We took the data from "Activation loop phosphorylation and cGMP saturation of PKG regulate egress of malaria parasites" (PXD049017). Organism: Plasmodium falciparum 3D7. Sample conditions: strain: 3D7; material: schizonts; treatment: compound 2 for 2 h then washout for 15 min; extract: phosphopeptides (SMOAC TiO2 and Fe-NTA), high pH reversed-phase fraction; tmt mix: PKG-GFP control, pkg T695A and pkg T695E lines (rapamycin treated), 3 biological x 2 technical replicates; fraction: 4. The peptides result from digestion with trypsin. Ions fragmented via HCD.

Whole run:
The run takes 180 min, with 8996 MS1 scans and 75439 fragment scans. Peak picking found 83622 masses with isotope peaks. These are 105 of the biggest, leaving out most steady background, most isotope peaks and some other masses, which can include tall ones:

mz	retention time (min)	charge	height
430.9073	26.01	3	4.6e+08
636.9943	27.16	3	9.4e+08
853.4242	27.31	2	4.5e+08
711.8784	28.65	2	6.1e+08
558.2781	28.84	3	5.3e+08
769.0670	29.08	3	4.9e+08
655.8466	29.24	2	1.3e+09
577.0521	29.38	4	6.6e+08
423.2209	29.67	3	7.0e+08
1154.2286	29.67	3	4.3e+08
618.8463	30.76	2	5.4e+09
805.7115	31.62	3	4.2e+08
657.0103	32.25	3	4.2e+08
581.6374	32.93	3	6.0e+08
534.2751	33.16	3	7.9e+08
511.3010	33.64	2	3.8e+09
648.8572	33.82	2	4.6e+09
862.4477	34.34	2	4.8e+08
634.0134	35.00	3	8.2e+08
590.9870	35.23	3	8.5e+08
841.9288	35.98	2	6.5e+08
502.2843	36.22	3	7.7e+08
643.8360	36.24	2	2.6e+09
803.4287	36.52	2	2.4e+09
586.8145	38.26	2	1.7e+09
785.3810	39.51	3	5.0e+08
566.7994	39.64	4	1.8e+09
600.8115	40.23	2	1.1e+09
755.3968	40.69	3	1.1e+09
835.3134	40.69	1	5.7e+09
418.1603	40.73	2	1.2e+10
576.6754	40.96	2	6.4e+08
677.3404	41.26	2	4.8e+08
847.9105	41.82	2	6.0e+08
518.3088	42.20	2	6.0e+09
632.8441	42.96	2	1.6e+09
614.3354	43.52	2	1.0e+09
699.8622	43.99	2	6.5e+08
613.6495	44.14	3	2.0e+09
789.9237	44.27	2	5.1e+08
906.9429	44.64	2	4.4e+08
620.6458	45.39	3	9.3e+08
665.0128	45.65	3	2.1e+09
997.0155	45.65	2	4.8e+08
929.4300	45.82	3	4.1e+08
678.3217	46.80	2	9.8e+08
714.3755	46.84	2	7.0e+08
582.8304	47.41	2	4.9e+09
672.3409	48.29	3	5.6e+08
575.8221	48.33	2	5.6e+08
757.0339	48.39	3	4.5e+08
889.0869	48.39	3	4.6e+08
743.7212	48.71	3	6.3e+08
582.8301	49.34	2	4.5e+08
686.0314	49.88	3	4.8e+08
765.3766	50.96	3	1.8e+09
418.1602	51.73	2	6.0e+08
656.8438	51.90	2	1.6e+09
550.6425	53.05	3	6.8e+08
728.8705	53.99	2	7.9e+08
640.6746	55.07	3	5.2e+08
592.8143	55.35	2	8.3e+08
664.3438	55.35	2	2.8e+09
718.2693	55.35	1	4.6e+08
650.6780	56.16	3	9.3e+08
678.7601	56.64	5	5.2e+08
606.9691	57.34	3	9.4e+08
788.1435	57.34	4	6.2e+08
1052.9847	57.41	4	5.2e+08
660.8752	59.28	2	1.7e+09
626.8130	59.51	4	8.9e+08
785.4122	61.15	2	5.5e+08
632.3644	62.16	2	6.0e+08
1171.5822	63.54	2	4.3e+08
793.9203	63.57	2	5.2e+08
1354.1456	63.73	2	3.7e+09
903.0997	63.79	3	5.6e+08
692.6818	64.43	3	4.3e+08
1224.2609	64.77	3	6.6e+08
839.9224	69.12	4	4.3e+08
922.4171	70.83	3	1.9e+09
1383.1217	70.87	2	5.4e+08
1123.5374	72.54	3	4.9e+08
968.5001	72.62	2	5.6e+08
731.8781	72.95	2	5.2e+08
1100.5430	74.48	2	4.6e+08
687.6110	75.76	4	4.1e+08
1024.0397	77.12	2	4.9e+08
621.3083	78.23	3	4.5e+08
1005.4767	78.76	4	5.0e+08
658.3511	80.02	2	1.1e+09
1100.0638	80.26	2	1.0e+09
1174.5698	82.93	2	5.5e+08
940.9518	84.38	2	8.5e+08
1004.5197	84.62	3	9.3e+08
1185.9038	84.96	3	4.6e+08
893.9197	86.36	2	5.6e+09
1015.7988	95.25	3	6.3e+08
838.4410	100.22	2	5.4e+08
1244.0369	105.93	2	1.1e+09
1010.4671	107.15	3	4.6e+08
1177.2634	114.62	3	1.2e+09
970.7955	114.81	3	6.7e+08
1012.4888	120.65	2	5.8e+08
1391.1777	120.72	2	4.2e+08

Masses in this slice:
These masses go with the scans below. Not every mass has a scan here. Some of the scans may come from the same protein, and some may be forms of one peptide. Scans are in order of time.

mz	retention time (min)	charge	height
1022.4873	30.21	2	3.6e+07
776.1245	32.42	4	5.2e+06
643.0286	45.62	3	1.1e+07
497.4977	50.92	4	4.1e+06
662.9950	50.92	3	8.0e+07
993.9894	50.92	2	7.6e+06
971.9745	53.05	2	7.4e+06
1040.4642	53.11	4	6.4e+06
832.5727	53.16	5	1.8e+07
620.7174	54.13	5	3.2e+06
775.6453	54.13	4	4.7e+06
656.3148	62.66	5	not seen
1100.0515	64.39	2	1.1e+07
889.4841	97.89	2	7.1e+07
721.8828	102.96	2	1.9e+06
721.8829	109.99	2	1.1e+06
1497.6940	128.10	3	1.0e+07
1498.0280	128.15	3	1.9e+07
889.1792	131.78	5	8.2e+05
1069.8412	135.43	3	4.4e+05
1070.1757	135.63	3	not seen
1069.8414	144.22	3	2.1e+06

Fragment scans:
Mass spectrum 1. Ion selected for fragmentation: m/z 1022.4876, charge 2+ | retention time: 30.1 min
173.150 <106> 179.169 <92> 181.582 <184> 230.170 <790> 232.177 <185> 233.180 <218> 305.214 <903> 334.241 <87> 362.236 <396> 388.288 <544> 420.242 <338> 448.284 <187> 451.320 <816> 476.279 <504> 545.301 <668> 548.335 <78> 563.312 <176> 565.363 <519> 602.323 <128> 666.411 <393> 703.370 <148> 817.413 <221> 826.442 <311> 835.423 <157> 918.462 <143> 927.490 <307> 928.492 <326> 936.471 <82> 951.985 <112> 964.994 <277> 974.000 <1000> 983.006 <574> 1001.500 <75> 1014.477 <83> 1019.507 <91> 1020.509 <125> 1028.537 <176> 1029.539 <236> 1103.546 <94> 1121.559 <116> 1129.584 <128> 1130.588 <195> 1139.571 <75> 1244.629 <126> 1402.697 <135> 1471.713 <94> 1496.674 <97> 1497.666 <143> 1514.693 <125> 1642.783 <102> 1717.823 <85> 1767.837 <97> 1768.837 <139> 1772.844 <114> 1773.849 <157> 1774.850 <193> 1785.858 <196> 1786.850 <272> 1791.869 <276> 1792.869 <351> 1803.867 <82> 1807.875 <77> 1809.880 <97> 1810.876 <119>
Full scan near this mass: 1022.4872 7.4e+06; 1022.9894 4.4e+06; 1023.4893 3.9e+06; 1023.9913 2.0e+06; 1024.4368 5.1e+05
Peak assignments:
* 305.214 = tag ion
* 451.320 = y1
* 545.301 = b3-H2O
* 565.363 = y2
* 476.279 = b2
* 362.236 = b1
* 666.411 = y3
* 928.492 = y5 13C
* 826.442 = y4
* 927.490 = y5
* 817.413 = b6-H3PO4
* 448.284 = a2
* 1028.537 = y6
* 563.312 = b3
* 703.370 = b5-H3PO4
* 918.462 = b7-H3PO4
* 1129.584 = y7
* 602.323 = b4-H2O
* 1019.507 = b8-H3PO4
* 334.241 = a1
* 548.335 = y2-NH3
ID: (+304.21)-GNSGT(+79.97)NTTTC(+57.02)TNK(+304.21)
Confidence: leaning
Other possibilities: (+304.21)-GNS(+79.97)GTNTTTC(+57.02)TNK(+304.21) (doubtful); (+304.21)-GNSGTNT(+79.97)TTC(+57.02)TNK(+304.21) (doubtful)
Positional isomers that this scan does not fully resolve.
Source protein: Elongation factor 1-beta (PF3D7_0913200, Q8I320)

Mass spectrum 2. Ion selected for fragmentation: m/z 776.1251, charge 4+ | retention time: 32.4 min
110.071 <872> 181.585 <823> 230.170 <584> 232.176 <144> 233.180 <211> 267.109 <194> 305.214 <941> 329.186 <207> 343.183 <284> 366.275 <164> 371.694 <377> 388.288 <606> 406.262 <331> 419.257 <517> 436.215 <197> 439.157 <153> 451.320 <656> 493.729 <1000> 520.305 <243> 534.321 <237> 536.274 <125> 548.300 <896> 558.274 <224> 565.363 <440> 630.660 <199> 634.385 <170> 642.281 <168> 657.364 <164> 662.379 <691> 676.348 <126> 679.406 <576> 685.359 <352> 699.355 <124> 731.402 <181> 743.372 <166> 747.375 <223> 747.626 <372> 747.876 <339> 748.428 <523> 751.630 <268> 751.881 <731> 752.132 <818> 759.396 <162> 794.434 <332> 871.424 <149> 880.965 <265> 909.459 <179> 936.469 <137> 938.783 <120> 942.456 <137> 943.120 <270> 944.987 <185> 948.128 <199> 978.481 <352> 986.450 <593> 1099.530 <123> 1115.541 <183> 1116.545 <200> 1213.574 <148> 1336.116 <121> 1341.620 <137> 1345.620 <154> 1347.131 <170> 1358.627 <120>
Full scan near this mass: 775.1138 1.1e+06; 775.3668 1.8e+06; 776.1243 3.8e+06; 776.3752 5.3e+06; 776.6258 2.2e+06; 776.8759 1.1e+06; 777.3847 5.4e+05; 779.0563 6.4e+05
Peak assignments:
* 493.729 = b6++
* 305.214 = tag ion
* 548.300 = b2
* 110.071 = Imm-H
* 752.132 = precursor-H3PO4++++ 13C2
* 751.881 = precursor-H3PO4++++ 13C
* 662.379 = y3-NH3
* 451.320 = y1
* 986.450 = b6
* 679.406 = y3
* 419.257 = b1
* 565.363 = y2
* 371.694 = b4++
* 685.359 = b3
* 978.481 = y6-H3PO4
* 794.434 = y4
* 343.183 = b3++
* 751.630 = precursor-H3PO4++++
* 520.305 = a2
* 558.274 = y7-H3PO4++
* 1116.545 = y7-H3PO4 13C
* 436.215 = b5++
* 267.109 = internal EH
* 944.987 = b11++
* 1115.541 = y7-H3PO4
* 909.459 = y5
* 657.364 = a3
* 439.157 = internal HGED
* 871.424 = b5
* 1213.574 = b8
* 936.469 = b11-NH3++
* 1099.530 = b7
* 1358.627 = y9-H3PO4
ID: (+304.21)-NEHGEDINK(+304.21)NEHS(+79.97)DDNNK(+304.21)
Confidence: confident
Source protein: Selenocysteine-specific elongation factor, putative (PF3D7_0110100, Q8I243)

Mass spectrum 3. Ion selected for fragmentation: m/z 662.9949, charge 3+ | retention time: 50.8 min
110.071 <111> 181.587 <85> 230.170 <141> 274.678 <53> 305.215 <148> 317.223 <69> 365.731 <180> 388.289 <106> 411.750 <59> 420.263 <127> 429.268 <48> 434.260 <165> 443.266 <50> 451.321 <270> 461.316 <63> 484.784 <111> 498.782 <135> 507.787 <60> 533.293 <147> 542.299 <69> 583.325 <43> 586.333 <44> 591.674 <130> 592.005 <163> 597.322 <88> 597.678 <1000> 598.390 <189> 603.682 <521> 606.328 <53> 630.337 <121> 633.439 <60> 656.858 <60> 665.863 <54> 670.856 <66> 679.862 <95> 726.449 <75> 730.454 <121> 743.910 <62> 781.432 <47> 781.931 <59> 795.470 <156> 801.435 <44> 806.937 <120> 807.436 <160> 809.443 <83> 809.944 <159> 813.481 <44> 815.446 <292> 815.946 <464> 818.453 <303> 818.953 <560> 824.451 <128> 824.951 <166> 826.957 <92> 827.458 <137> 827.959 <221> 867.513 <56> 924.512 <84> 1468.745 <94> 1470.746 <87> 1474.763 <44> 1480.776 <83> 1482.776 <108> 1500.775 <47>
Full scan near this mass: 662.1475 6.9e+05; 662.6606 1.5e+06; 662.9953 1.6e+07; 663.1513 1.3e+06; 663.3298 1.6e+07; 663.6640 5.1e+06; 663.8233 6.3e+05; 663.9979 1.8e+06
Peak assignments:
* 451.321 = y1
* 598.390 = y2
* 365.731 = b4-H3PO4++
* 434.260 = b5-H3PO4++
* 795.470 = y4-H3PO4
* 305.215 = tag ion
* 498.782 = b6-H3PO4++
* 630.337 = precursor-H3PO4+++
* 730.454 = b4-H3PO4
* 110.071 = Imm-H
* 924.512 = y5-H3PO4
* 726.449 = y3
* 461.316 = b1
* 633.439 = a3
* 867.513 = b5-H3PO4
* 274.678 = b2++
ID: (+304.21)-RSLS(+79.97)HES(+79.97)QFK(+304.21)
Confidence: fairly confident
Other possibilities: (+304.21)-RS(+79.97)LSHES(+79.97)QFK(+304.21) (doubtful)
Positional isomers that this scan does not fully resolve.
Source protein: Basal complex transmembrane protein 2 (PF3D7_0704100, C0H4K4)

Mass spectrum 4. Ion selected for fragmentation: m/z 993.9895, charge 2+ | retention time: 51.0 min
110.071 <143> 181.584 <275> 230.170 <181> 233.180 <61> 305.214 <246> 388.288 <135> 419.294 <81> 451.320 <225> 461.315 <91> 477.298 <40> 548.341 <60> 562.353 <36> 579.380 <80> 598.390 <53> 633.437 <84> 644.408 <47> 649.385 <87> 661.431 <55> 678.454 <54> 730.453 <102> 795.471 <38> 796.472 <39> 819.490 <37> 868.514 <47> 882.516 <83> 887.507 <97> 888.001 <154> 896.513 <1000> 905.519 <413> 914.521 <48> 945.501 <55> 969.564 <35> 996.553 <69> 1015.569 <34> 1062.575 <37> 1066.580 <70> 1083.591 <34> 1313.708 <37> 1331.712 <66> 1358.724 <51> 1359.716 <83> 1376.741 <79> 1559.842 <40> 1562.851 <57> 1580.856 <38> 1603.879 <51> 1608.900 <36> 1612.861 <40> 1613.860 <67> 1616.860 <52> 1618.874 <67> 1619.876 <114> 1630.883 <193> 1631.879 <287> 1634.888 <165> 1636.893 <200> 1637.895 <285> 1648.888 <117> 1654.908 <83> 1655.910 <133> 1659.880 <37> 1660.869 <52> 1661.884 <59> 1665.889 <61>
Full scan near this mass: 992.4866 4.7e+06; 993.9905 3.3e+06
The same neutral mass as scan 3, in a different charge state and at about the same time. The peaks in common include that scan's b1, y1 and y2.
Peak assignments:
* 305.214 = tag ion
* 451.320 = y1
* 110.071 = Imm-H
* 730.453 = b4-H3PO4
* 461.315 = b1
* 633.437 = a3
* 996.553 = b6-H3PO4
* 548.341 = b2
* 661.431 = b3
* 598.390 = y2
* 644.408 = b3-NH3
* 796.472 = y4-H3PO4 13C
* 795.471 = y4-H3PO4
ID: (+304.21)-RSLS(+79.97)HES(+79.97)QFK(+304.21)
Confidence: fairly confident
Source protein: Basal complex transmembrane protein 2 (PF3D7_0704100, C0H4K4)

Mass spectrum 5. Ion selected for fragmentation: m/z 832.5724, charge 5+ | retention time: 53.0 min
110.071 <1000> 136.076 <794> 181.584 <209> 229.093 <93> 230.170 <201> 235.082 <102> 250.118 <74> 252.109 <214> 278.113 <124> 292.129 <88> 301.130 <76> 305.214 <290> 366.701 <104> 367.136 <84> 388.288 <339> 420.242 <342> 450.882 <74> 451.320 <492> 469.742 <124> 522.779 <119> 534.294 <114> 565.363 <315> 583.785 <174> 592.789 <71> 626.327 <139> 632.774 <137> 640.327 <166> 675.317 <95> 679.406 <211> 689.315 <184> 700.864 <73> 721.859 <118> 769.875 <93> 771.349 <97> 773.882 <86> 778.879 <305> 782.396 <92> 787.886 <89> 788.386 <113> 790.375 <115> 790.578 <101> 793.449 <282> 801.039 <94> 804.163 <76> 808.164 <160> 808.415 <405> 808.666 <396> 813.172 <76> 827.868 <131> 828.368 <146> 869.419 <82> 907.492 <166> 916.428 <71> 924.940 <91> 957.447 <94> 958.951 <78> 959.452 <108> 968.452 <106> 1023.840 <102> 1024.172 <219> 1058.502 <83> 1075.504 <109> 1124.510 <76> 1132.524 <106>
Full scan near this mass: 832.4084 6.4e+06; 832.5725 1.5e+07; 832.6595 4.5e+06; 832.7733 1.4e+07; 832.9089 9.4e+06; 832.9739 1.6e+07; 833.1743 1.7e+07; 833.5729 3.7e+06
Peak assignments:
* 110.071 = Imm-H
* 136.076 = Imm-Y
* 451.320 = y1
* 420.242 = b1
* 565.363 = y2
* 305.214 = tag ion
* 793.449 = y4
* 252.109 = internal NH
* 679.406 = y3
* 689.315 = b9-H3PO4++
* 907.492 = y5
* 828.368 = b11-H3PO4++ 13C
* 632.774 = b8-H3PO4++
* 827.868 = b11-H3PO4++
* 278.113 = internal YN
* 522.779 = y6++
* 366.701 = b4-H3PO4++
* 229.093 = internal NN
* 782.396 = y10++
* 292.129 = internal YQ
* 773.882 = y10-NH3++
* 367.136 = internal DNH
* 1058.502 = y15++
* 301.130 = internal HY
* 250.118 = internal YN-CO
* 700.864 = y9++
ID: (+304.21)-DS(+79.97)SRHS(+79.97)NNIYNYQSVDNHYINEHNNNNK(+304.21)
Confidence: doubtful
Other possibilities: (+304.21)-DSS(+79.97)RHS(+79.97)NNIYNYQSVDNHYINEHNNNNK(+304.21) (doubtful); (+304.21)-DS(+79.97)SRHSNNIYNYQS(+79.97)VDNHYINEHNNNNK(+304.21) (doubtful); (+304.21)-DSS(+79.97)RHSNNIYNYQS(+79.97)VDNHYINEHNNNNK(+304.21) (doubtful)
Positional isomers that this scan does not fully resolve.
Source protein: Basal complex transmembrane protein 2 (PF3D7_0704100, C0H4K4)

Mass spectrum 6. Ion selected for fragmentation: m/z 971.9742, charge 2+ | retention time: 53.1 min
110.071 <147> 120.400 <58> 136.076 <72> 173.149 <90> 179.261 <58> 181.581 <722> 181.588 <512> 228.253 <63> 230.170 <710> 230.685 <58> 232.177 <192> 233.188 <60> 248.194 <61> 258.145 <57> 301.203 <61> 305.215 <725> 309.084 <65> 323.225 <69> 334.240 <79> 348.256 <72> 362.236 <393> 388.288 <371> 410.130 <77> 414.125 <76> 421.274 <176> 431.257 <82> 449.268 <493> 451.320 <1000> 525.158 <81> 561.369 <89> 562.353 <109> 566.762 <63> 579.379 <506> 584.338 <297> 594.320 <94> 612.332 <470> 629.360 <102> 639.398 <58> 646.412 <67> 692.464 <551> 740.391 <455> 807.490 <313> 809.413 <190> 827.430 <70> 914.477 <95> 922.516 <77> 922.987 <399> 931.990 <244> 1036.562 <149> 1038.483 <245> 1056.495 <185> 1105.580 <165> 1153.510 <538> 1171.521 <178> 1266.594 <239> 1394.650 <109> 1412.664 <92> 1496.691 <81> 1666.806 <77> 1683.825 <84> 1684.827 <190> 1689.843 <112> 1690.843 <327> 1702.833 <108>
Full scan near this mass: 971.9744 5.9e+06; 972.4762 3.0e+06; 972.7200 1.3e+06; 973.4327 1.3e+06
Peak assignments:
* 451.320 = y1
* 305.215 = tag ion
* 692.464 = y3
* 1153.510 = b8-H3PO4
* 579.379 = y2
* 449.268 = b2
* 612.332 = b3
* 740.391 = b4
* 922.987 = precursor-H3PO4++
* 362.236 = b1
* 807.490 = y4
* 584.338 = a3
* 1038.483 = b7-H3PO4
* 1266.594 = b9-H3PO4
* 809.413 = b5-H3PO4
* 421.274 = a2
* 1105.580 = y7-H3PO4
* 1036.562 = y6
* 1394.650 = b10-H3PO4
* 562.353 = y2-NH3
* 594.320 = b3-H2O
* 561.369 = y2-H2O
* 431.257 = b2-H2O
* 334.240 = a1
* 922.516 = y5
* 136.076 = Imm-Y
ID: (+304.21)-GSYQS(+79.97)NDDIQK(+304.21)
Confidence: confident
Source protein: Basal complex transmembrane protein 2 (PF3D7_0704100, C0H4K4)

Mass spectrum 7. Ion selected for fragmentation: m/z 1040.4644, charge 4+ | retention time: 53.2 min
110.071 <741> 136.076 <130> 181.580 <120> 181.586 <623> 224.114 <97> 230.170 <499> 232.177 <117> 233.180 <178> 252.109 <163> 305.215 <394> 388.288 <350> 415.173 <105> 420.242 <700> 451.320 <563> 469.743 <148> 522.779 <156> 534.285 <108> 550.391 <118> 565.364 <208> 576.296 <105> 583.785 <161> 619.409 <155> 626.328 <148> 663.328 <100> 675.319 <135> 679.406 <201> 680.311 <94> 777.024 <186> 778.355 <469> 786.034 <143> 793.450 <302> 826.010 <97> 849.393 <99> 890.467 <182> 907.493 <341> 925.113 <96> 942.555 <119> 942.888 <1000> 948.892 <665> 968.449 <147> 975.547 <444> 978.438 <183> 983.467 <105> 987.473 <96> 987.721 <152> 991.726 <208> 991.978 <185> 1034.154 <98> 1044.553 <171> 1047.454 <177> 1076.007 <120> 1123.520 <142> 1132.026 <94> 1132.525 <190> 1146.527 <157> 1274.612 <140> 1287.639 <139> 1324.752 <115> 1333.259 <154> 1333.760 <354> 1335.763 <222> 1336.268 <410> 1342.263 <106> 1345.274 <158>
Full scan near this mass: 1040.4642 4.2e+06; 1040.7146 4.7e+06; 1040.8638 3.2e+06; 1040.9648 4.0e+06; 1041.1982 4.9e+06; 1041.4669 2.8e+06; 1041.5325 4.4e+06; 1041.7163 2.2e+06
Peak assignments:
* 110.071 = Imm-H
* 420.242 = b1
* 451.320 = y1
* 305.215 = tag ion
* 907.493 = y5
* 793.450 = y4
* 565.364 = y2
* 679.406 = y3
* 890.467 = y5-NH3
* 1044.553 = y6
* 522.779 = y6++
* 1287.639 = y8
* 136.076 = Imm-Y
* 576.296 = b3-H3PO4
* 415.173 = internal NHY
ID: (+304.21)-DSS(+79.97)RHS(+79.97)NNIYNYQSVDNHYINEHNNNNK(+304.21)
Confidence: doubtful
Other possibilities: (+304.21)-DS(+79.97)SRHS(+79.97)NNIYNYQSVDNHYINEHNNNNK(+304.21) (doubtful); (+304.21)-DSS(+79.97)RHSNNIY(+79.97)NYQSVDNHYINEHNNNNK(+304.21) (doubtful); (+304.21)-DSSRHS(+79.97)NNIY(+79.97)NYQSVDNHYINEHNNNNK(+304.21) (doubtful)
Positional isomers that this scan does not fully resolve.
Source protein: Basal complex transmembrane protein 2 (PF3D7_0704100, C0H4K4), if the peptide is right

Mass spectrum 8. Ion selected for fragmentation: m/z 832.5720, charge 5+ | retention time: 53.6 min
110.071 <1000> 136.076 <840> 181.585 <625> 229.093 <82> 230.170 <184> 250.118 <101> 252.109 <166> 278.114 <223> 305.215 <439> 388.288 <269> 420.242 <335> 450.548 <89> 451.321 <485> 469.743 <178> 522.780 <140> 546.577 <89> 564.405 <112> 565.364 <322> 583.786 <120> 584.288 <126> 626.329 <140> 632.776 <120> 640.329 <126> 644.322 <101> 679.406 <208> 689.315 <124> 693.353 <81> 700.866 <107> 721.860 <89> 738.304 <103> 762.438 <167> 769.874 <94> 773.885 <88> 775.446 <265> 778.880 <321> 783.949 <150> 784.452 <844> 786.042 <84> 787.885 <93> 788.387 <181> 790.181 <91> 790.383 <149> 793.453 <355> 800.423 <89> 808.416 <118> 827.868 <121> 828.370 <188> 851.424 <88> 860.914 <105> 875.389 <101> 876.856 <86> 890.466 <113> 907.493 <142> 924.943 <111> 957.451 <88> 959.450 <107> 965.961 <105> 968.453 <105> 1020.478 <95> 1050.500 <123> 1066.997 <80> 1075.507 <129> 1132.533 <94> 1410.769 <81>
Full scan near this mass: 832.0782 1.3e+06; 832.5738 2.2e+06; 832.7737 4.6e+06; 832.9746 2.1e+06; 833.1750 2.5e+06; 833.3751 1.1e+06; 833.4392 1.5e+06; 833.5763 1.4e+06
Peak assignments:
* 110.071 = Imm-H
* 136.076 = Imm-Y
* 451.321 = y1
* 305.215 = tag ion
* 793.453 = y4
* 420.242 = b1
* 565.364 = y2
* 679.406 = y3
* 828.370 = b11-H3PO4++ 13C
* 907.493 = y5
* 522.780 = y6++
* 689.315 = b9-H3PO4++
* 827.868 = b11-H3PO4++
* 632.776 = b8-H3PO4++
* 890.466 = y5-NH3
* 700.866 = y9++
* 738.304 = b9++
* 644.322 = y8++
* 773.885 = y10-NH3++
* 876.856 = b11++
ID: (+304.21)-DSS(+79.97)RHS(+79.97)NNIYNYQSVDNHYINEHNNNNK(+304.21)
Confidence: doubtful
Other possibilities: (+304.21)-DS(+79.97)SRHS(+79.97)NNIYNYQSVDNHYINEHNNNNK(+304.21) (doubtful); (+304.21)-DS(+79.97)S(+79.97)RHSNNIYNYQSVDNHYINEHNNNNK(+304.21) (doubtful)
Positional isomers that this scan does not fully resolve.
Source protein: Basal complex transmembrane protein 2 (PF3D7_0704100, C0H4K4)

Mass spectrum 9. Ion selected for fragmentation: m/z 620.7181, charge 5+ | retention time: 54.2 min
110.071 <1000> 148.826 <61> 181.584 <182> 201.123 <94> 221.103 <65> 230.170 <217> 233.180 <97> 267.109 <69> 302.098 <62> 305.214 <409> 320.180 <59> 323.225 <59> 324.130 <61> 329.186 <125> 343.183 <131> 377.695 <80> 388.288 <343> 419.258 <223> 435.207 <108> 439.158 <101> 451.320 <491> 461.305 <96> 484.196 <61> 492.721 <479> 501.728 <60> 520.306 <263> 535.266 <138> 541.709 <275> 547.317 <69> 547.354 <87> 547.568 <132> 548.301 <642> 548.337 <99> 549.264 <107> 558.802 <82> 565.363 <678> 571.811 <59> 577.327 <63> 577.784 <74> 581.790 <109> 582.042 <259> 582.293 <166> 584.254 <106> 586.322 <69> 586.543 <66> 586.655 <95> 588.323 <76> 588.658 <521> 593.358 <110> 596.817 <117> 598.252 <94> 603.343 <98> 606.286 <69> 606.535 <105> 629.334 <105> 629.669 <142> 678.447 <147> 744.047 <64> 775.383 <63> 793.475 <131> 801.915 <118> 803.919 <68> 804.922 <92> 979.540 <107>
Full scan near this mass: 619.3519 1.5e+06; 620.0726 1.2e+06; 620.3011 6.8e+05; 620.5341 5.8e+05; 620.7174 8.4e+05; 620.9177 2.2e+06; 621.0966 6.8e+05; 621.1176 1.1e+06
Peak assignments:
* 110.071 = Imm-H
* 565.363 = y2
* 548.301 = b2
* 451.320 = y1
* 492.721 = b6-H3PO4++
* 305.214 = tag ion
* 541.709 = b6++
* 520.306 = a2
* 419.258 = b1
* 678.447 = y3
* 343.183 = b3++
* 793.475 = y4
* 435.207 = b5-H3PO4++
* 979.540 = y6
* 549.264 = b7-H3PO4++
* 439.158 = internal HGED
* 548.337 = y2-NH3
* 598.252 = b7++
* 547.354 = y2-H2O
* 558.802 = y7++
* 377.695 = b4-H3PO4++
* 267.109 = internal EH
* 302.098 = internal GED
* 484.196 = b5++
* 324.130 = internal EHG
ID: (+304.21)-NEHS(+79.97)DDIIK(+304.21)NEHGEDINK(+304.21)
Confidence: confident
Source protein: Selenocysteine-specific elongation factor, putative (PF3D7_0110100, Q8I243)

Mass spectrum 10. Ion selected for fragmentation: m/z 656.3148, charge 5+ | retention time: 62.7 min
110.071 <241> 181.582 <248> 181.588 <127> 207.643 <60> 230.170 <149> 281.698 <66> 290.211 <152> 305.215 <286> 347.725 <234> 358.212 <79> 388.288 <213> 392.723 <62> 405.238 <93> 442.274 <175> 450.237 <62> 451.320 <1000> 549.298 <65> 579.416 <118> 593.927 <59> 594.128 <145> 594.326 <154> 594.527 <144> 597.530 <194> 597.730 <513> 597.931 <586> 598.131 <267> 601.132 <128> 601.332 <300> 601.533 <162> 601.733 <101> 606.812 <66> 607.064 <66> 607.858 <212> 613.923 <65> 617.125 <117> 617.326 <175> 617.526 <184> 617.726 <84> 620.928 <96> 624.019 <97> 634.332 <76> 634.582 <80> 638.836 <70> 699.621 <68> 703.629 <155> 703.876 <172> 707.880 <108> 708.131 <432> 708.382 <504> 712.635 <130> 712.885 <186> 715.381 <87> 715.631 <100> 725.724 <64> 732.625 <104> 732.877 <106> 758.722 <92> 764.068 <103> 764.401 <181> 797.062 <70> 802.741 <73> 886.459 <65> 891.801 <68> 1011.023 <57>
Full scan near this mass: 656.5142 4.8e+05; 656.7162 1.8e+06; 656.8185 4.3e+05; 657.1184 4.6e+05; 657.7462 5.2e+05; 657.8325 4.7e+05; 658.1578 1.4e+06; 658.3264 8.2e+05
Peak assignments: none
ID: no confident match

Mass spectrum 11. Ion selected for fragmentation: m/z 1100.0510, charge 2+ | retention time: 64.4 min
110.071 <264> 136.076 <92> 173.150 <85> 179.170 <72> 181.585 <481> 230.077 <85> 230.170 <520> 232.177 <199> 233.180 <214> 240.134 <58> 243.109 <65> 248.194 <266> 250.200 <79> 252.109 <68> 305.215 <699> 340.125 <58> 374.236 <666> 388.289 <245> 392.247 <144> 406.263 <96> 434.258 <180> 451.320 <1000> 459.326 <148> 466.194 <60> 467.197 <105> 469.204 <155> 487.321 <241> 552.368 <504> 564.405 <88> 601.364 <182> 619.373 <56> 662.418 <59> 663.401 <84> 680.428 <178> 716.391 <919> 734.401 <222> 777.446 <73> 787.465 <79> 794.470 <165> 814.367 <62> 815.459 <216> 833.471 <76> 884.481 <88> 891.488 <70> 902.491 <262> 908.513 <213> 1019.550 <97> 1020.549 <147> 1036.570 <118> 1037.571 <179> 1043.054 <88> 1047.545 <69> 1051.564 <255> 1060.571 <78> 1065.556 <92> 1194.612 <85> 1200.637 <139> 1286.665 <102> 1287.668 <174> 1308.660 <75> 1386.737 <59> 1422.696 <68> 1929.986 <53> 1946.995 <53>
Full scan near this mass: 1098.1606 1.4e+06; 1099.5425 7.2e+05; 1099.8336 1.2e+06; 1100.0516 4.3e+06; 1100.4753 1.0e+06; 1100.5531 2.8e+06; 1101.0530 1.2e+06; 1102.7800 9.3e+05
Peak assignments:
* 451.320 = y1
* 716.391 = b4-H3PO4
* 305.215 = tag ion
* 552.368 = y2
* 902.491 = b6-H3PO4
* 487.321 = b2-H3PO4
* 815.459 = b5-H3PO4
* 908.513 = y5
* 601.364 = b3-H3PO4
* 680.428 = y3
* 794.470 = y4
* 1036.570 = y6
* 1286.665 = y8
* 1019.550 = y6-NH3
* 1065.556 = b7-H3PO4
* 136.076 = Imm-Y
* 663.401 = y3-NH3
* 777.446 = y4-NH3
* 891.488 = y5-NH3
* 814.367 = b4
* 662.418 = y3-H2O
ID: (+304.21)-S(+79.97)LNDVSYQNNQTK(+304.21)
Confidence: confident
Source protein: Basal complex transmembrane protein 2 (PF3D7_0704100, C0H4K4)

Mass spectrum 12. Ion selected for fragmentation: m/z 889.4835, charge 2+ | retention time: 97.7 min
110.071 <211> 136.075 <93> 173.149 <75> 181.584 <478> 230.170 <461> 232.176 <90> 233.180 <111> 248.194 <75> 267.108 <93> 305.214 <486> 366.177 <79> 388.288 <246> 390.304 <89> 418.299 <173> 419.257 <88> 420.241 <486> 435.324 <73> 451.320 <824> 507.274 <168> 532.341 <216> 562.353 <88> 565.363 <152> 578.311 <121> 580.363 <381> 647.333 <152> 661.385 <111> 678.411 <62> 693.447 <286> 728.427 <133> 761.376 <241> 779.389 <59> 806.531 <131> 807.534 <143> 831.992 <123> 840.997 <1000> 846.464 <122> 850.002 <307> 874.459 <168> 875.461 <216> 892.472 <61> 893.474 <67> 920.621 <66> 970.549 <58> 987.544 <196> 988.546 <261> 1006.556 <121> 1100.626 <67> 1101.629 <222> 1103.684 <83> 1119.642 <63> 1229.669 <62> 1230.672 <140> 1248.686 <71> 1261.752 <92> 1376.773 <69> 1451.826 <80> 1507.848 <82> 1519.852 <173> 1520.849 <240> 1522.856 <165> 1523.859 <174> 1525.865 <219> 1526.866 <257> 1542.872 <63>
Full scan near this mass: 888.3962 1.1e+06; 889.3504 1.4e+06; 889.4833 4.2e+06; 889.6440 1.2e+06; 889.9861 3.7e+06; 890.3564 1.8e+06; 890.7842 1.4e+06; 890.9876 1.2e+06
Peak assignments:
* 451.320 = y1
* 420.241 = b1
* 305.214 = tag ion
* 580.363 = y2
* 693.447 = y3
* 761.376 = b5-H3PO4
* 987.544 = b7-H3PO4
* 874.459 = b6-H3PO4
* 507.274 = b2
* 647.333 = b4-H3PO4
* 806.531 = y4
* 578.311 = b3
* 562.353 = y2-H2O
* 1100.626 = b8-H3PO4
* 1229.669 = b9-H3PO4
ID: (+304.21)-DSAS(+79.97)NLLLEK(+304.21)
Confidence: confident
Source protein: Elongation factor 1-beta (PF3D7_0913200, Q8I320)

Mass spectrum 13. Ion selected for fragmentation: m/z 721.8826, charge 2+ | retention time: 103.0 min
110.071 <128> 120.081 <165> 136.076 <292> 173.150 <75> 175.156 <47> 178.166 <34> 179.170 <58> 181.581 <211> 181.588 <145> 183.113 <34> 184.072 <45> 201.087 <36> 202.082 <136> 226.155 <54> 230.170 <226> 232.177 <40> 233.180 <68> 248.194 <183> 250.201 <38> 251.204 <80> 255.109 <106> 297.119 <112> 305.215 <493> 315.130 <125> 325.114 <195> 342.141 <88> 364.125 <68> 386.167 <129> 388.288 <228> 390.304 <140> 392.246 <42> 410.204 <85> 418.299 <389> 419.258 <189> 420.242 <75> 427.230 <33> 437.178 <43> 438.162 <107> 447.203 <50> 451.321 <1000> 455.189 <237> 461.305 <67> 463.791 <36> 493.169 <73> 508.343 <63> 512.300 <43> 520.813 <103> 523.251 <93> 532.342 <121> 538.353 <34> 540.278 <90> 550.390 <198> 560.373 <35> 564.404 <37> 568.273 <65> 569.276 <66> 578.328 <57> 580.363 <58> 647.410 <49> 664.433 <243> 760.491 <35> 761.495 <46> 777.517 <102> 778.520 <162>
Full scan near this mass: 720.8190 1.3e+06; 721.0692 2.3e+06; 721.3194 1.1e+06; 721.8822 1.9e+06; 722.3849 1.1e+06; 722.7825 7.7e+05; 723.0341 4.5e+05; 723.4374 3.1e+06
Peak assignments:
* 451.321 = y1
* 305.215 = tag ion
* 664.433 = y3
* 455.189 = b5-H3PO4
* 550.390 = y2
* 386.167 = b4
* 315.130 = b3
* 297.119 = b3-H2O
* 777.517 = y4
* 568.273 = b6-H3PO4
* 647.410 = y3-NH3
* 201.087 = b2
* 760.491 = y4-NH3
ID: (+42.01)-ASNAS(+79.97)LLNVK(+304.21)
Confidence: confident
Source protein: Elongation factor 1-beta (PF3D7_0913200, Q8I320)

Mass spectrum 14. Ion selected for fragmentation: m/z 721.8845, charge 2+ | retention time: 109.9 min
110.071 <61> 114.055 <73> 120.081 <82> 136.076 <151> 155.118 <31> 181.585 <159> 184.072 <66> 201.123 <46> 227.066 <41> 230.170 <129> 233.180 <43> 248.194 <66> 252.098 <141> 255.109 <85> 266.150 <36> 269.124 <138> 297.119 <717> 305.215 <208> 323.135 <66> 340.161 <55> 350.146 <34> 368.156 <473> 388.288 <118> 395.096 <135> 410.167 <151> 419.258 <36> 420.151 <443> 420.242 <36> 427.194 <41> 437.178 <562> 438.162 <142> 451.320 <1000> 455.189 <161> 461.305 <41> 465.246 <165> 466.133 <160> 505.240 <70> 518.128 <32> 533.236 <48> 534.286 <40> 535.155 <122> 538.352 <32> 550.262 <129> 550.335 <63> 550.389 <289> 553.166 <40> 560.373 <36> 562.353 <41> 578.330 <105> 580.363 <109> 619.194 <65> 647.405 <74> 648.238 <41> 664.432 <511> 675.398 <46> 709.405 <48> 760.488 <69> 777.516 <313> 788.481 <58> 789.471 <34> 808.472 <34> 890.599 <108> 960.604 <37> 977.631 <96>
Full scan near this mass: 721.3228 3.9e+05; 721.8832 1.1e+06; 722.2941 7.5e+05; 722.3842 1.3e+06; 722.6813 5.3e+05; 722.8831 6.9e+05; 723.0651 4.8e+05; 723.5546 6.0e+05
The same precursor as scan 13, but 7 min later. A modification may sit on another residue here, which would move the fragments between the two sites. The peaks in common include that scan's y1, y2, y3 and y4.
Peak assignments:
* 451.320 = y1
* 297.119 = b3-H3PO4
* 664.432 = y3
* 368.156 = b4-H3PO4
* 777.516 = y4
* 550.389 = y2
* 305.215 = tag ion
* 455.189 = b5-H3PO4
* 466.133 = b4
* 395.096 = b3
* 535.155 = b5-H2O
* 890.599 = y5
* 977.631 = y6
* 647.405 = y3-NH3
* 114.055 = b1
* 760.488 = y4-NH3
* 201.123 = internal SL
* 648.238 = b6-H2O
* 553.166 = b5
* 960.604 = y6-NH3
ID: (+42.01)-AS(+79.97)NASLLNVK(+304.21)
Confidence: confident
Source protein: Elongation factor 1-beta (PF3D7_0913200, Q8I320)

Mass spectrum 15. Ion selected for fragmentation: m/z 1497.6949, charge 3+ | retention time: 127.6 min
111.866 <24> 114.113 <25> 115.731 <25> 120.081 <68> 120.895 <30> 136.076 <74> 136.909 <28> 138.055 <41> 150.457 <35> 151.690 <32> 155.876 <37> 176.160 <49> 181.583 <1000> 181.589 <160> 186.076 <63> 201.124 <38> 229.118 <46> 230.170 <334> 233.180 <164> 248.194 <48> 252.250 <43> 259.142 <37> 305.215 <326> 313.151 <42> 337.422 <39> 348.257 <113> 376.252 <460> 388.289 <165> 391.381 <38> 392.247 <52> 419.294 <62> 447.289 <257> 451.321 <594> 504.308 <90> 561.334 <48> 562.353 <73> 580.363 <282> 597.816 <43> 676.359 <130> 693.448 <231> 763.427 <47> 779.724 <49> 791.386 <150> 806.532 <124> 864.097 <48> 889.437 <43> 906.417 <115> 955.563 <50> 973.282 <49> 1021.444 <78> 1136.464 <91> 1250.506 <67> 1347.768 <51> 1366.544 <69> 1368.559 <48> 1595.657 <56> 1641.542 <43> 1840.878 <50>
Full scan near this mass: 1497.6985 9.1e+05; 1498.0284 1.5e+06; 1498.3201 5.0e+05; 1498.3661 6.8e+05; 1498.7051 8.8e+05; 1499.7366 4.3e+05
Peak assignments:
* 451.321 = y1
* 376.252 = b1
* 305.215 = tag ion
* 580.363 = y2
* 447.289 = b2
* 693.448 = y3
* 791.386 = b6
* 676.359 = b5
* 806.532 = y4
* 906.417 = b7
* 348.257 = a1
* 1136.464 = b9
* 504.308 = b3
* 1021.444 = b8
* 562.353 = y2-H2O
* 120.081 = Imm-F
* 1250.506 = b10
* 419.294 = a2
* 561.334 = b4
* 763.427 = internal DNTK(+304.21)
* 229.118 = internal DI
* 201.124 = internal DI-CO
ID: (+304.21)-AAGGDDDDDNDIDLFGDDDDNTK(+304.21)DSAS(+79.97)NLLLEK(+304.21)
Confidence: tentative
Other possibilities: (+304.21)-AAGGDDDDDNDIDLFGDDDDNTK(+304.21)DS(+79.97)ASNLLLEK(+304.21) (doubtful); (+304.21)-AAGGDDDDDNDIDLFGDDDDNT(+79.97)K(+304.21)DSASNLLLEK(+304.21) (doubtful)
Positional isomers that this scan does not fully resolve.
Source protein: Elongation factor 1-beta (PF3D7_0913200, Q8I320)

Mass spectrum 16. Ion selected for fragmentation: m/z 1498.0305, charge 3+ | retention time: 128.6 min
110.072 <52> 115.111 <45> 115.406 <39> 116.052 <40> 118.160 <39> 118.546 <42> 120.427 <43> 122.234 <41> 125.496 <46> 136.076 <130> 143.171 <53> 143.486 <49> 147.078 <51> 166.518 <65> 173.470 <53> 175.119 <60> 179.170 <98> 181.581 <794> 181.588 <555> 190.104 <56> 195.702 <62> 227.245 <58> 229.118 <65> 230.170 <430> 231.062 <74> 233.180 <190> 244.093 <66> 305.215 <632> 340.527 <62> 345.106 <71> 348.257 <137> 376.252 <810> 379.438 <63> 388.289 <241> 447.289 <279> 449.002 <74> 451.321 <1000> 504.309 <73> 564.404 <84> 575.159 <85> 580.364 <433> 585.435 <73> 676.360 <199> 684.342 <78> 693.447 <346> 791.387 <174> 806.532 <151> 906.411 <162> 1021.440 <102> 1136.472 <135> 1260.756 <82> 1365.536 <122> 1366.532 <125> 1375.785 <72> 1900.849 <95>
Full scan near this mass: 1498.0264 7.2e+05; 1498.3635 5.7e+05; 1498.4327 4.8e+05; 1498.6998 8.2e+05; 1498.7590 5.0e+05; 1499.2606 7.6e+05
Peak assignments:
* 451.321 = y1
* 376.252 = b1
* 305.215 = tag ion
* 580.364 = y2
* 693.447 = y3
* 447.289 = b2
* 676.360 = b5
* 791.387 = b6
* 906.411 = b7
* 806.532 = y4
* 348.257 = a1
* 1136.472 = b9
* 1366.532 = b11 13C
* 1365.536 = b11
* 1021.440 = b8
* 1260.756 = y9-H3PO4
* 231.062 = internal DD
* 504.309 = b3
* 1375.785 = y10-H3PO4
* 345.106 = internal DDN
* 229.118 = internal DI
ID: (+304.21)-AAGGDDDDDNDIDLFGDDDDNTK(+304.21)DSAS(+79.97)NLLLEK(+304.21) at M+1
Confidence: tentative
Other possibilities: (+304.21)-AAGGDDDDDNDIDLFGDDDDNTK(+304.21)DS(+79.97)ASNLLLEK(+304.21) at M+1 (tentative)
Positional isomers that this scan does not fully resolve.
Source protein: Elongation factor 1-beta (PF3D7_0913200, Q8I320)

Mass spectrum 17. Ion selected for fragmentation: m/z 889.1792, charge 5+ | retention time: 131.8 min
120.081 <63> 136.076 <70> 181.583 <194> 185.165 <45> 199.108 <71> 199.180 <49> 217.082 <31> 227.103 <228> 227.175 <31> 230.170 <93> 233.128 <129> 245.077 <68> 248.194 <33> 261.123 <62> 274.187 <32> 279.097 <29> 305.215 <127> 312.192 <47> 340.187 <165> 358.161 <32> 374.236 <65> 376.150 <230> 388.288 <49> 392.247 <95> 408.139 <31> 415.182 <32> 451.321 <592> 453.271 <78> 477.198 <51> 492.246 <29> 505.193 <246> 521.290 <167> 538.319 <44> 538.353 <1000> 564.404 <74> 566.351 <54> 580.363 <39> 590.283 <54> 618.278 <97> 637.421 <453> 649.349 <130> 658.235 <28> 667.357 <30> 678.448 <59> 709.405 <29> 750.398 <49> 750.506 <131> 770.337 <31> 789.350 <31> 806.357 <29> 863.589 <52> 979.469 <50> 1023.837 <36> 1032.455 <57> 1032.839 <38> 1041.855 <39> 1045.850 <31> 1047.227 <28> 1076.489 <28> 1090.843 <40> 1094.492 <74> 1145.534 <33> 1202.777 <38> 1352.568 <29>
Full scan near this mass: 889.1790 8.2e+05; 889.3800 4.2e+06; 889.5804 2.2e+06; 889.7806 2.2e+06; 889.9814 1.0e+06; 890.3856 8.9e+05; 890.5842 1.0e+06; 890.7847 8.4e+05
Peak assignments: none
ID: unknown

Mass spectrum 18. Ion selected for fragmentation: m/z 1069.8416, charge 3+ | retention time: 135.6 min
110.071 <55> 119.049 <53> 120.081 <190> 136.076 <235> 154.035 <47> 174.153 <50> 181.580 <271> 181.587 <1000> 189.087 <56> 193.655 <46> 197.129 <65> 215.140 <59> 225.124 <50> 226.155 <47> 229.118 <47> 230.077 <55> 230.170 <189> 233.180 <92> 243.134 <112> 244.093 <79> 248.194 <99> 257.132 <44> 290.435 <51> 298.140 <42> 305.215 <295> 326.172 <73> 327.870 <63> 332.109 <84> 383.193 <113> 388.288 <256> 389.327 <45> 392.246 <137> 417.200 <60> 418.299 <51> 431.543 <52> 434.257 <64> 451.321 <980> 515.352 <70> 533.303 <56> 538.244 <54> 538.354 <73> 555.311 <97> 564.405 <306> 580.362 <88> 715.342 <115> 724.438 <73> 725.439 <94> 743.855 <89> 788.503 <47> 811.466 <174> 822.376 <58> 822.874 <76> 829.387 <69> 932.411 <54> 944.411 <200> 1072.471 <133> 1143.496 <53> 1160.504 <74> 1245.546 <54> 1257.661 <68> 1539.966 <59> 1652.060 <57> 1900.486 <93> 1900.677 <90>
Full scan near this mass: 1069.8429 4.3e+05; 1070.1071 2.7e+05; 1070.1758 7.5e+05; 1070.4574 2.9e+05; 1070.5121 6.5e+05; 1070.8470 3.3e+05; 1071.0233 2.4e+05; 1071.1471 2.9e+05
Peak assignments:
* 451.321 = y1
* 564.405 = y2
* 305.215 = tag ion
* 136.076 = Imm-Y
* 944.411 = b5
* 811.466 = y4
* 392.246 = b1
* 1072.471 = b6
* 715.342 = b3
* 555.311 = b2
* 724.438 = y3
* 829.387 = b4
ID: (+304.21)-SYC(+57.02)NDQSTGTLEIVS(+79.97)EDLSC(+57.02)LK(+304.21)
Confidence: doubtful
Other possibilities: (+304.21)-SYC(+57.02)NDQS(+79.97)TGTLEIVSEDLSC(+57.02)LK(+304.21) (doubtful); (+304.21)-SYC(+57.02)NDQST(+79.97)GTLEIVSEDLSC(+57.02)LK(+304.21) (doubtful); (+304.21)-SYC(+57.02)NDQSTGT(+79.97)LEIVSEDLSC(+57.02)LK(+304.21) (doubtful)
Positional isomers that this scan does not fully resolve.
Source protein: Hypoxanthine phosphoribosyltransferase (PF3D7_1012400, Q8IJS1)

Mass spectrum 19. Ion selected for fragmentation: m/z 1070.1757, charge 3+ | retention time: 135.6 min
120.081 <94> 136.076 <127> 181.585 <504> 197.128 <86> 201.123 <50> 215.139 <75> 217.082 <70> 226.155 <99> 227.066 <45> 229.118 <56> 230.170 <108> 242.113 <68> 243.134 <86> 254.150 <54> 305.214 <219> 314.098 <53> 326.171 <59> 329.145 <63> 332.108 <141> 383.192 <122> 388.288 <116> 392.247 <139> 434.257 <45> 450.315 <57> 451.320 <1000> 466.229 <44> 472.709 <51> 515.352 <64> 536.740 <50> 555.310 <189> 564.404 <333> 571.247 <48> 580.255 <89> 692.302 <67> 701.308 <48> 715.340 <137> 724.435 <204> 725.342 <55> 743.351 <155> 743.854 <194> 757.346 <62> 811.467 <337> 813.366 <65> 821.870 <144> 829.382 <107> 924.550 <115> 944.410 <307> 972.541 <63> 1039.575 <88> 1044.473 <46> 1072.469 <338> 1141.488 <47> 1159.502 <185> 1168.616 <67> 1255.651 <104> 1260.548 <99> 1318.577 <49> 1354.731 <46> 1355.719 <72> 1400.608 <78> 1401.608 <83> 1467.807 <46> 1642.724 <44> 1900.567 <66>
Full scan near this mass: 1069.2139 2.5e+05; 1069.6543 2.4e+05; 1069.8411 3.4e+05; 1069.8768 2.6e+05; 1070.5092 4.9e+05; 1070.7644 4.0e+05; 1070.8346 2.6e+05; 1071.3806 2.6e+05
Peak assignments:
* 451.320 = y1
* 1072.469 = b6
* 811.467 = y4
* 564.404 = y2
* 944.410 = b5
* 305.214 = tag ion
* 724.435 = y3
* 555.310 = b2
* 1159.502 = b7
* 332.108 = internal SED
* 392.247 = b1
* 715.340 = b3
* 136.076 = Imm-Y
* 924.550 = y5
* 829.382 = b4
* 1255.651 = y8
* 1260.548 = b8
* 1039.575 = y6
* 243.134 = internal LE
* 1401.608 = b10-H3PO4 13C
* 1400.608 = b10-H3PO4
* 215.139 = internal LE-CO
* 217.082 = internal SE
* 1168.616 = y7
* 229.118 = internal DL
* 314.098 = internal SED-H2O
* 201.123 = internal LS
* 1141.488 = b7-H2O
* 1467.807 = y10
* 1354.731 = y9
* 1044.473 = a6
* 1642.724 = b12-H3PO4
ID: (+304.21)-SYC(+57.02)NDQSTGT(+79.97)LEIVSEDLSC(+57.02)LK(+304.21) at M+1
Confidence: fairly confident
Source protein: Hypoxanthine phosphoribosyltransferase (PF3D7_1012400, Q8IJS1)

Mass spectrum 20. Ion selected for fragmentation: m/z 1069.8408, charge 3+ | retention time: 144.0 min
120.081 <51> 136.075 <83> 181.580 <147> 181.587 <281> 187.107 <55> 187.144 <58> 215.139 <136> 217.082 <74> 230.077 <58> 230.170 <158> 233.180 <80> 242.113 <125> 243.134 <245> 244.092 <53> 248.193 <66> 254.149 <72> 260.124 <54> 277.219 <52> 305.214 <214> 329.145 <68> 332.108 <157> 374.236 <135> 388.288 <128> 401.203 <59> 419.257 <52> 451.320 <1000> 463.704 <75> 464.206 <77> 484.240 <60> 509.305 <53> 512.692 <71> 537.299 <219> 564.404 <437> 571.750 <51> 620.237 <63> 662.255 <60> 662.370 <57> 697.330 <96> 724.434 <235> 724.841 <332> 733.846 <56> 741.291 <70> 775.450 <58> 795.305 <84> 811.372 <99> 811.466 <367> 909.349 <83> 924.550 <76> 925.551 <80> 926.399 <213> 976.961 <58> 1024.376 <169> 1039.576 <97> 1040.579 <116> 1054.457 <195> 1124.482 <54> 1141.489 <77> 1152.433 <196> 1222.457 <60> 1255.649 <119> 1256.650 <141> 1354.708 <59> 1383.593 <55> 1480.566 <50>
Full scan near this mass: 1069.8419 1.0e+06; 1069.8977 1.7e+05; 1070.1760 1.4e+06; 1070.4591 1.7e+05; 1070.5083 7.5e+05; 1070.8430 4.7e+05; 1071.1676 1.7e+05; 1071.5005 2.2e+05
Peak assignments:
* 451.320 = y1
* 564.404 = y2
* 811.466 = y4
* 243.134 = internal LE
* 724.434 = y3
* 537.299 = b2-H3PO4
* 305.214 = tag ion
* 926.399 = b5-H3PO4
* 1152.433 = b6
* 1054.457 = b6-H3PO4
* 1024.376 = b5
* 332.108 = internal SED
* 1256.650 = y8 13C
* 215.139 = internal TL
* 242.113 = internal TGT-H2O
* 1255.649 = y8
* 1040.579 = y6 13C
* 811.372 = b4-H3PO4
* 1039.576 = y6
* 697.330 = b3-H3PO4
* 795.305 = b3
* 909.349 = b4
* 136.075 = Imm-Y
* 925.551 = y5 13C
* 1141.489 = b7-H3PO4
* 924.550 = y5
* 217.082 = internal SE
* 401.203 = internal GTLE
* 1354.708 = y9
* 187.144 = internal TL-CO
* 230.077 = internal ND
* 187.107 = internal VS
* 260.124 = internal TGT
* 244.092 = internal DQ
* 1480.566 = b10-H2O
ID: (+304.21)-S(+79.97)YC(+57.02)NDQSTGTLEIVSEDLSC(+57.02)LK(+304.21)
Confidence: confident
Source protein: Hypoxanthine phosphoribosyltransferase (PF3D7_1012400, Q8IJS1)

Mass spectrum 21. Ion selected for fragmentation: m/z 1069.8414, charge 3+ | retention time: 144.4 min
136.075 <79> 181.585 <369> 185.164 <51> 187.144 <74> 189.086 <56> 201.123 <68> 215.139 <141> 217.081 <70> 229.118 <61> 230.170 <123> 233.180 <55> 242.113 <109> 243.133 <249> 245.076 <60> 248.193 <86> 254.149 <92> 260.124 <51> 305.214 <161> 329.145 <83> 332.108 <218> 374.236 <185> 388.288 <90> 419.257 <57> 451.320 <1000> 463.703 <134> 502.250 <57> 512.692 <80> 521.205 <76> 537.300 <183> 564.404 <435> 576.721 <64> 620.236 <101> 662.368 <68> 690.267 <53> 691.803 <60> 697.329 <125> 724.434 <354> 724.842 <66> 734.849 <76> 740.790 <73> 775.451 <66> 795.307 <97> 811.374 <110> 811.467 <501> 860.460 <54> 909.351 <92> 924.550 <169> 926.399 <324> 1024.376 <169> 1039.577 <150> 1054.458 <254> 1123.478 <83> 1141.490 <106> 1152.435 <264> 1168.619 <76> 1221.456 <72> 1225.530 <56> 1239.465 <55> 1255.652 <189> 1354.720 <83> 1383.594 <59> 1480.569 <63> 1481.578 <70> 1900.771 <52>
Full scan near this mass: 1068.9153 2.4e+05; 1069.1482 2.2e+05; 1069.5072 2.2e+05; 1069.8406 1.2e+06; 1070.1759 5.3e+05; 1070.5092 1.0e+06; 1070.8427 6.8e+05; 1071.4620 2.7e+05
Same precursor as scan 20 and at about the same time. The peaks in common include that scan's y1, y2, y3, y4, y5, y6, y8 and y9.
Peak assignments:
* 451.320 = y1
* 811.467 = y4
* 564.404 = y2
* 724.434 = y3
* 926.399 = b5-H3PO4
* 1152.435 = b6
* 1054.458 = b6-H3PO4
* 243.133 = internal LE
* 332.108 = internal SED
* 1255.652 = y8
* 537.300 = b2-H3PO4
* 924.550 = y5
* 1024.376 = b5
* 305.214 = tag ion
* 1039.577 = y6
* 215.139 = internal TL
* 697.329 = b3-H3PO4
* 811.374 = b4-H3PO4
* 242.113 = internal TGT-H2O
* 1141.490 = b7-H3PO4
* 795.307 = b3
* 909.351 = b4
* 1354.720 = y9
* 136.075 = Imm-Y
* 1168.619 = y7
* 187.144 = internal TL-CO
* 1221.456 = b7-H2O
* 217.081 = internal SE
* 1481.578 = b10-H2O 13C
* 201.123 = internal LS
* 1480.569 = b10-H2O
* 229.118 = internal DL
* 245.076 = internal ED
* 189.086 = internal ST
* 1239.465 = b7
* 260.124 = internal TGT
ID: (+304.21)-S(+79.97)YC(+57.02)NDQSTGTLEIVSEDLSC(+57.02)LK(+304.21)
Confidence: confident
Source protein: Hypoxanthine phosphoribosyltransferase (PF3D7_1012400, Q8IJS1)

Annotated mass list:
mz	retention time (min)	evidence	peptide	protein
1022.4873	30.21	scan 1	(+304.21)-GNSGT(+79.97)NTTTC(+57.02)TNK(+304.21) (site uncertain)	Elongation factor 1-beta (Q8I320)
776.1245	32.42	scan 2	(+304.21)-NEHGEDINK(+304.21)NEHS(+79.97)DDNNK(+304.21)	Selenocysteine-specific elongation factor, putative (Q8I243)
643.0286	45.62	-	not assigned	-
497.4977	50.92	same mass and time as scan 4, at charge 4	(+304.21)-RSLS(+79.97)HES(+79.97)QFK(+304.21)	Basal complex transmembrane protein 2 (C0H4K4)
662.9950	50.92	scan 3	(+304.21)-RSLS(+79.97)HES(+79.97)QFK(+304.21) (site uncertain)	Basal complex transmembrane protein 2 (C0H4K4)
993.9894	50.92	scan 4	(+304.21)-RSLS(+79.97)HES(+79.97)QFK(+304.21)	Basal complex transmembrane protein 2 (C0H4K4)
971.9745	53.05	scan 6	(+304.21)-GSYQS(+79.97)NDDIQK(+304.21)	Basal complex transmembrane protein 2 (C0H4K4)
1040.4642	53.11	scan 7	(+304.21)-DSS(+79.97)RHS(+79.97)NNIYNYQSVDNHYINEHNNNNK(+304.21) (only a guess)	Basal complex transmembrane protein 2 (C0H4K4), if the peptide is right
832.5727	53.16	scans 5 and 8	(+304.21)-DSS(+79.97)RHS(+79.97)NNIYNYQSVDNHYINEHNNNNK(+304.21) (site uncertain)	Basal complex transmembrane protein 2 (C0H4K4)
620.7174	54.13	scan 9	(+304.21)-NEHS(+79.97)DDIIK(+304.21)NEHGEDINK(+304.21)	Selenocysteine-specific elongation factor, putative (Q8I243)
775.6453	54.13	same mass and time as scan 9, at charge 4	(+304.21)-NEHS(+79.97)DDIIK(+304.21)NEHGEDINK(+304.21)	Selenocysteine-specific elongation factor, putative (Q8I243)
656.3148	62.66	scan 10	not assigned	-
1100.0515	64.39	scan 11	(+304.21)-S(+79.97)LNDVSYQNNQTK(+304.21)	Basal complex transmembrane protein 2 (C0H4K4)
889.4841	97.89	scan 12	(+304.21)-DSAS(+79.97)NLLLEK(+304.21)	Elongation factor 1-beta (Q8I320)
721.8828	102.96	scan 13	(+42.01)-ASNAS(+79.97)LLNVK(+304.21)	Elongation factor 1-beta (Q8I320)
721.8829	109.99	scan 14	(+42.01)-AS(+79.97)NASLLNVK(+304.21)	Elongation factor 1-beta (Q8I320)
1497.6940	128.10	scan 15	(+304.21)-AAGGDDDDDNDIDLFGDDDDNTK(+304.21)DSAS(+79.97)NLLLEK(+304.21) (site uncertain)	Elongation factor 1-beta (Q8I320)
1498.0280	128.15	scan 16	(+304.21)-AAGGDDDDDNDIDLFGDDDDNTK(+304.21)DSAS(+79.97)NLLLEK(+304.21) at M+1 (site uncertain)	Elongation factor 1-beta (Q8I320)
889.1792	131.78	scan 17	not assigned	-
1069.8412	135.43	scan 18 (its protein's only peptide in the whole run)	(+304.21)-SYC(+57.02)NDQSTGTLEIVS(+79.97)EDLSC(+57.02)LK(+304.21) (site uncertain)	Hypoxanthine phosphoribosyltransferase (Q8IJS1) (rests on one peptide)
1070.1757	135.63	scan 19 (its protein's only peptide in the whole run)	(+304.21)-SYC(+57.02)NDQSTGT(+79.97)LEIVSEDLSC(+57.02)LK(+304.21) at M+1	Hypoxanthine phosphoribosyltransferase (Q8IJS1) (rests on one peptide)
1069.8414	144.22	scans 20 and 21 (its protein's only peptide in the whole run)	(+304.21)-S(+79.97)YC(+57.02)NDQSTGTLEIVSEDLSC(+57.02)LK(+304.21)	Hypoxanthine phosphoribosyltransferase (Q8IJS1) (rests on one peptide)

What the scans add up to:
- Scans 1, 12, 13, 14, 15 and 16: 4 peptides of Elongation factor 1-beta (PF3D7_0913200, Q8I320). These scans cover residues 2-11, 84-96 and 101-133 of its 276 residues.
- Scans 2 and 9: 2 peptides of Selenocysteine-specific elongation factor, putative (PF3D7_0110100, Q8I243). These scans cover residues 632-658 of its 934 residues.
- Scans 3, 4, 5, 6, 8 and 11: 4 peptides of Basal complex transmembrane protein 2 (PF3D7_0704100, C0H4K4). These scans cover residues 2743-2753, 3272-3284, 3307-3334 and 3338-3347 of its 3559 residues. Scan 7 may belong here too.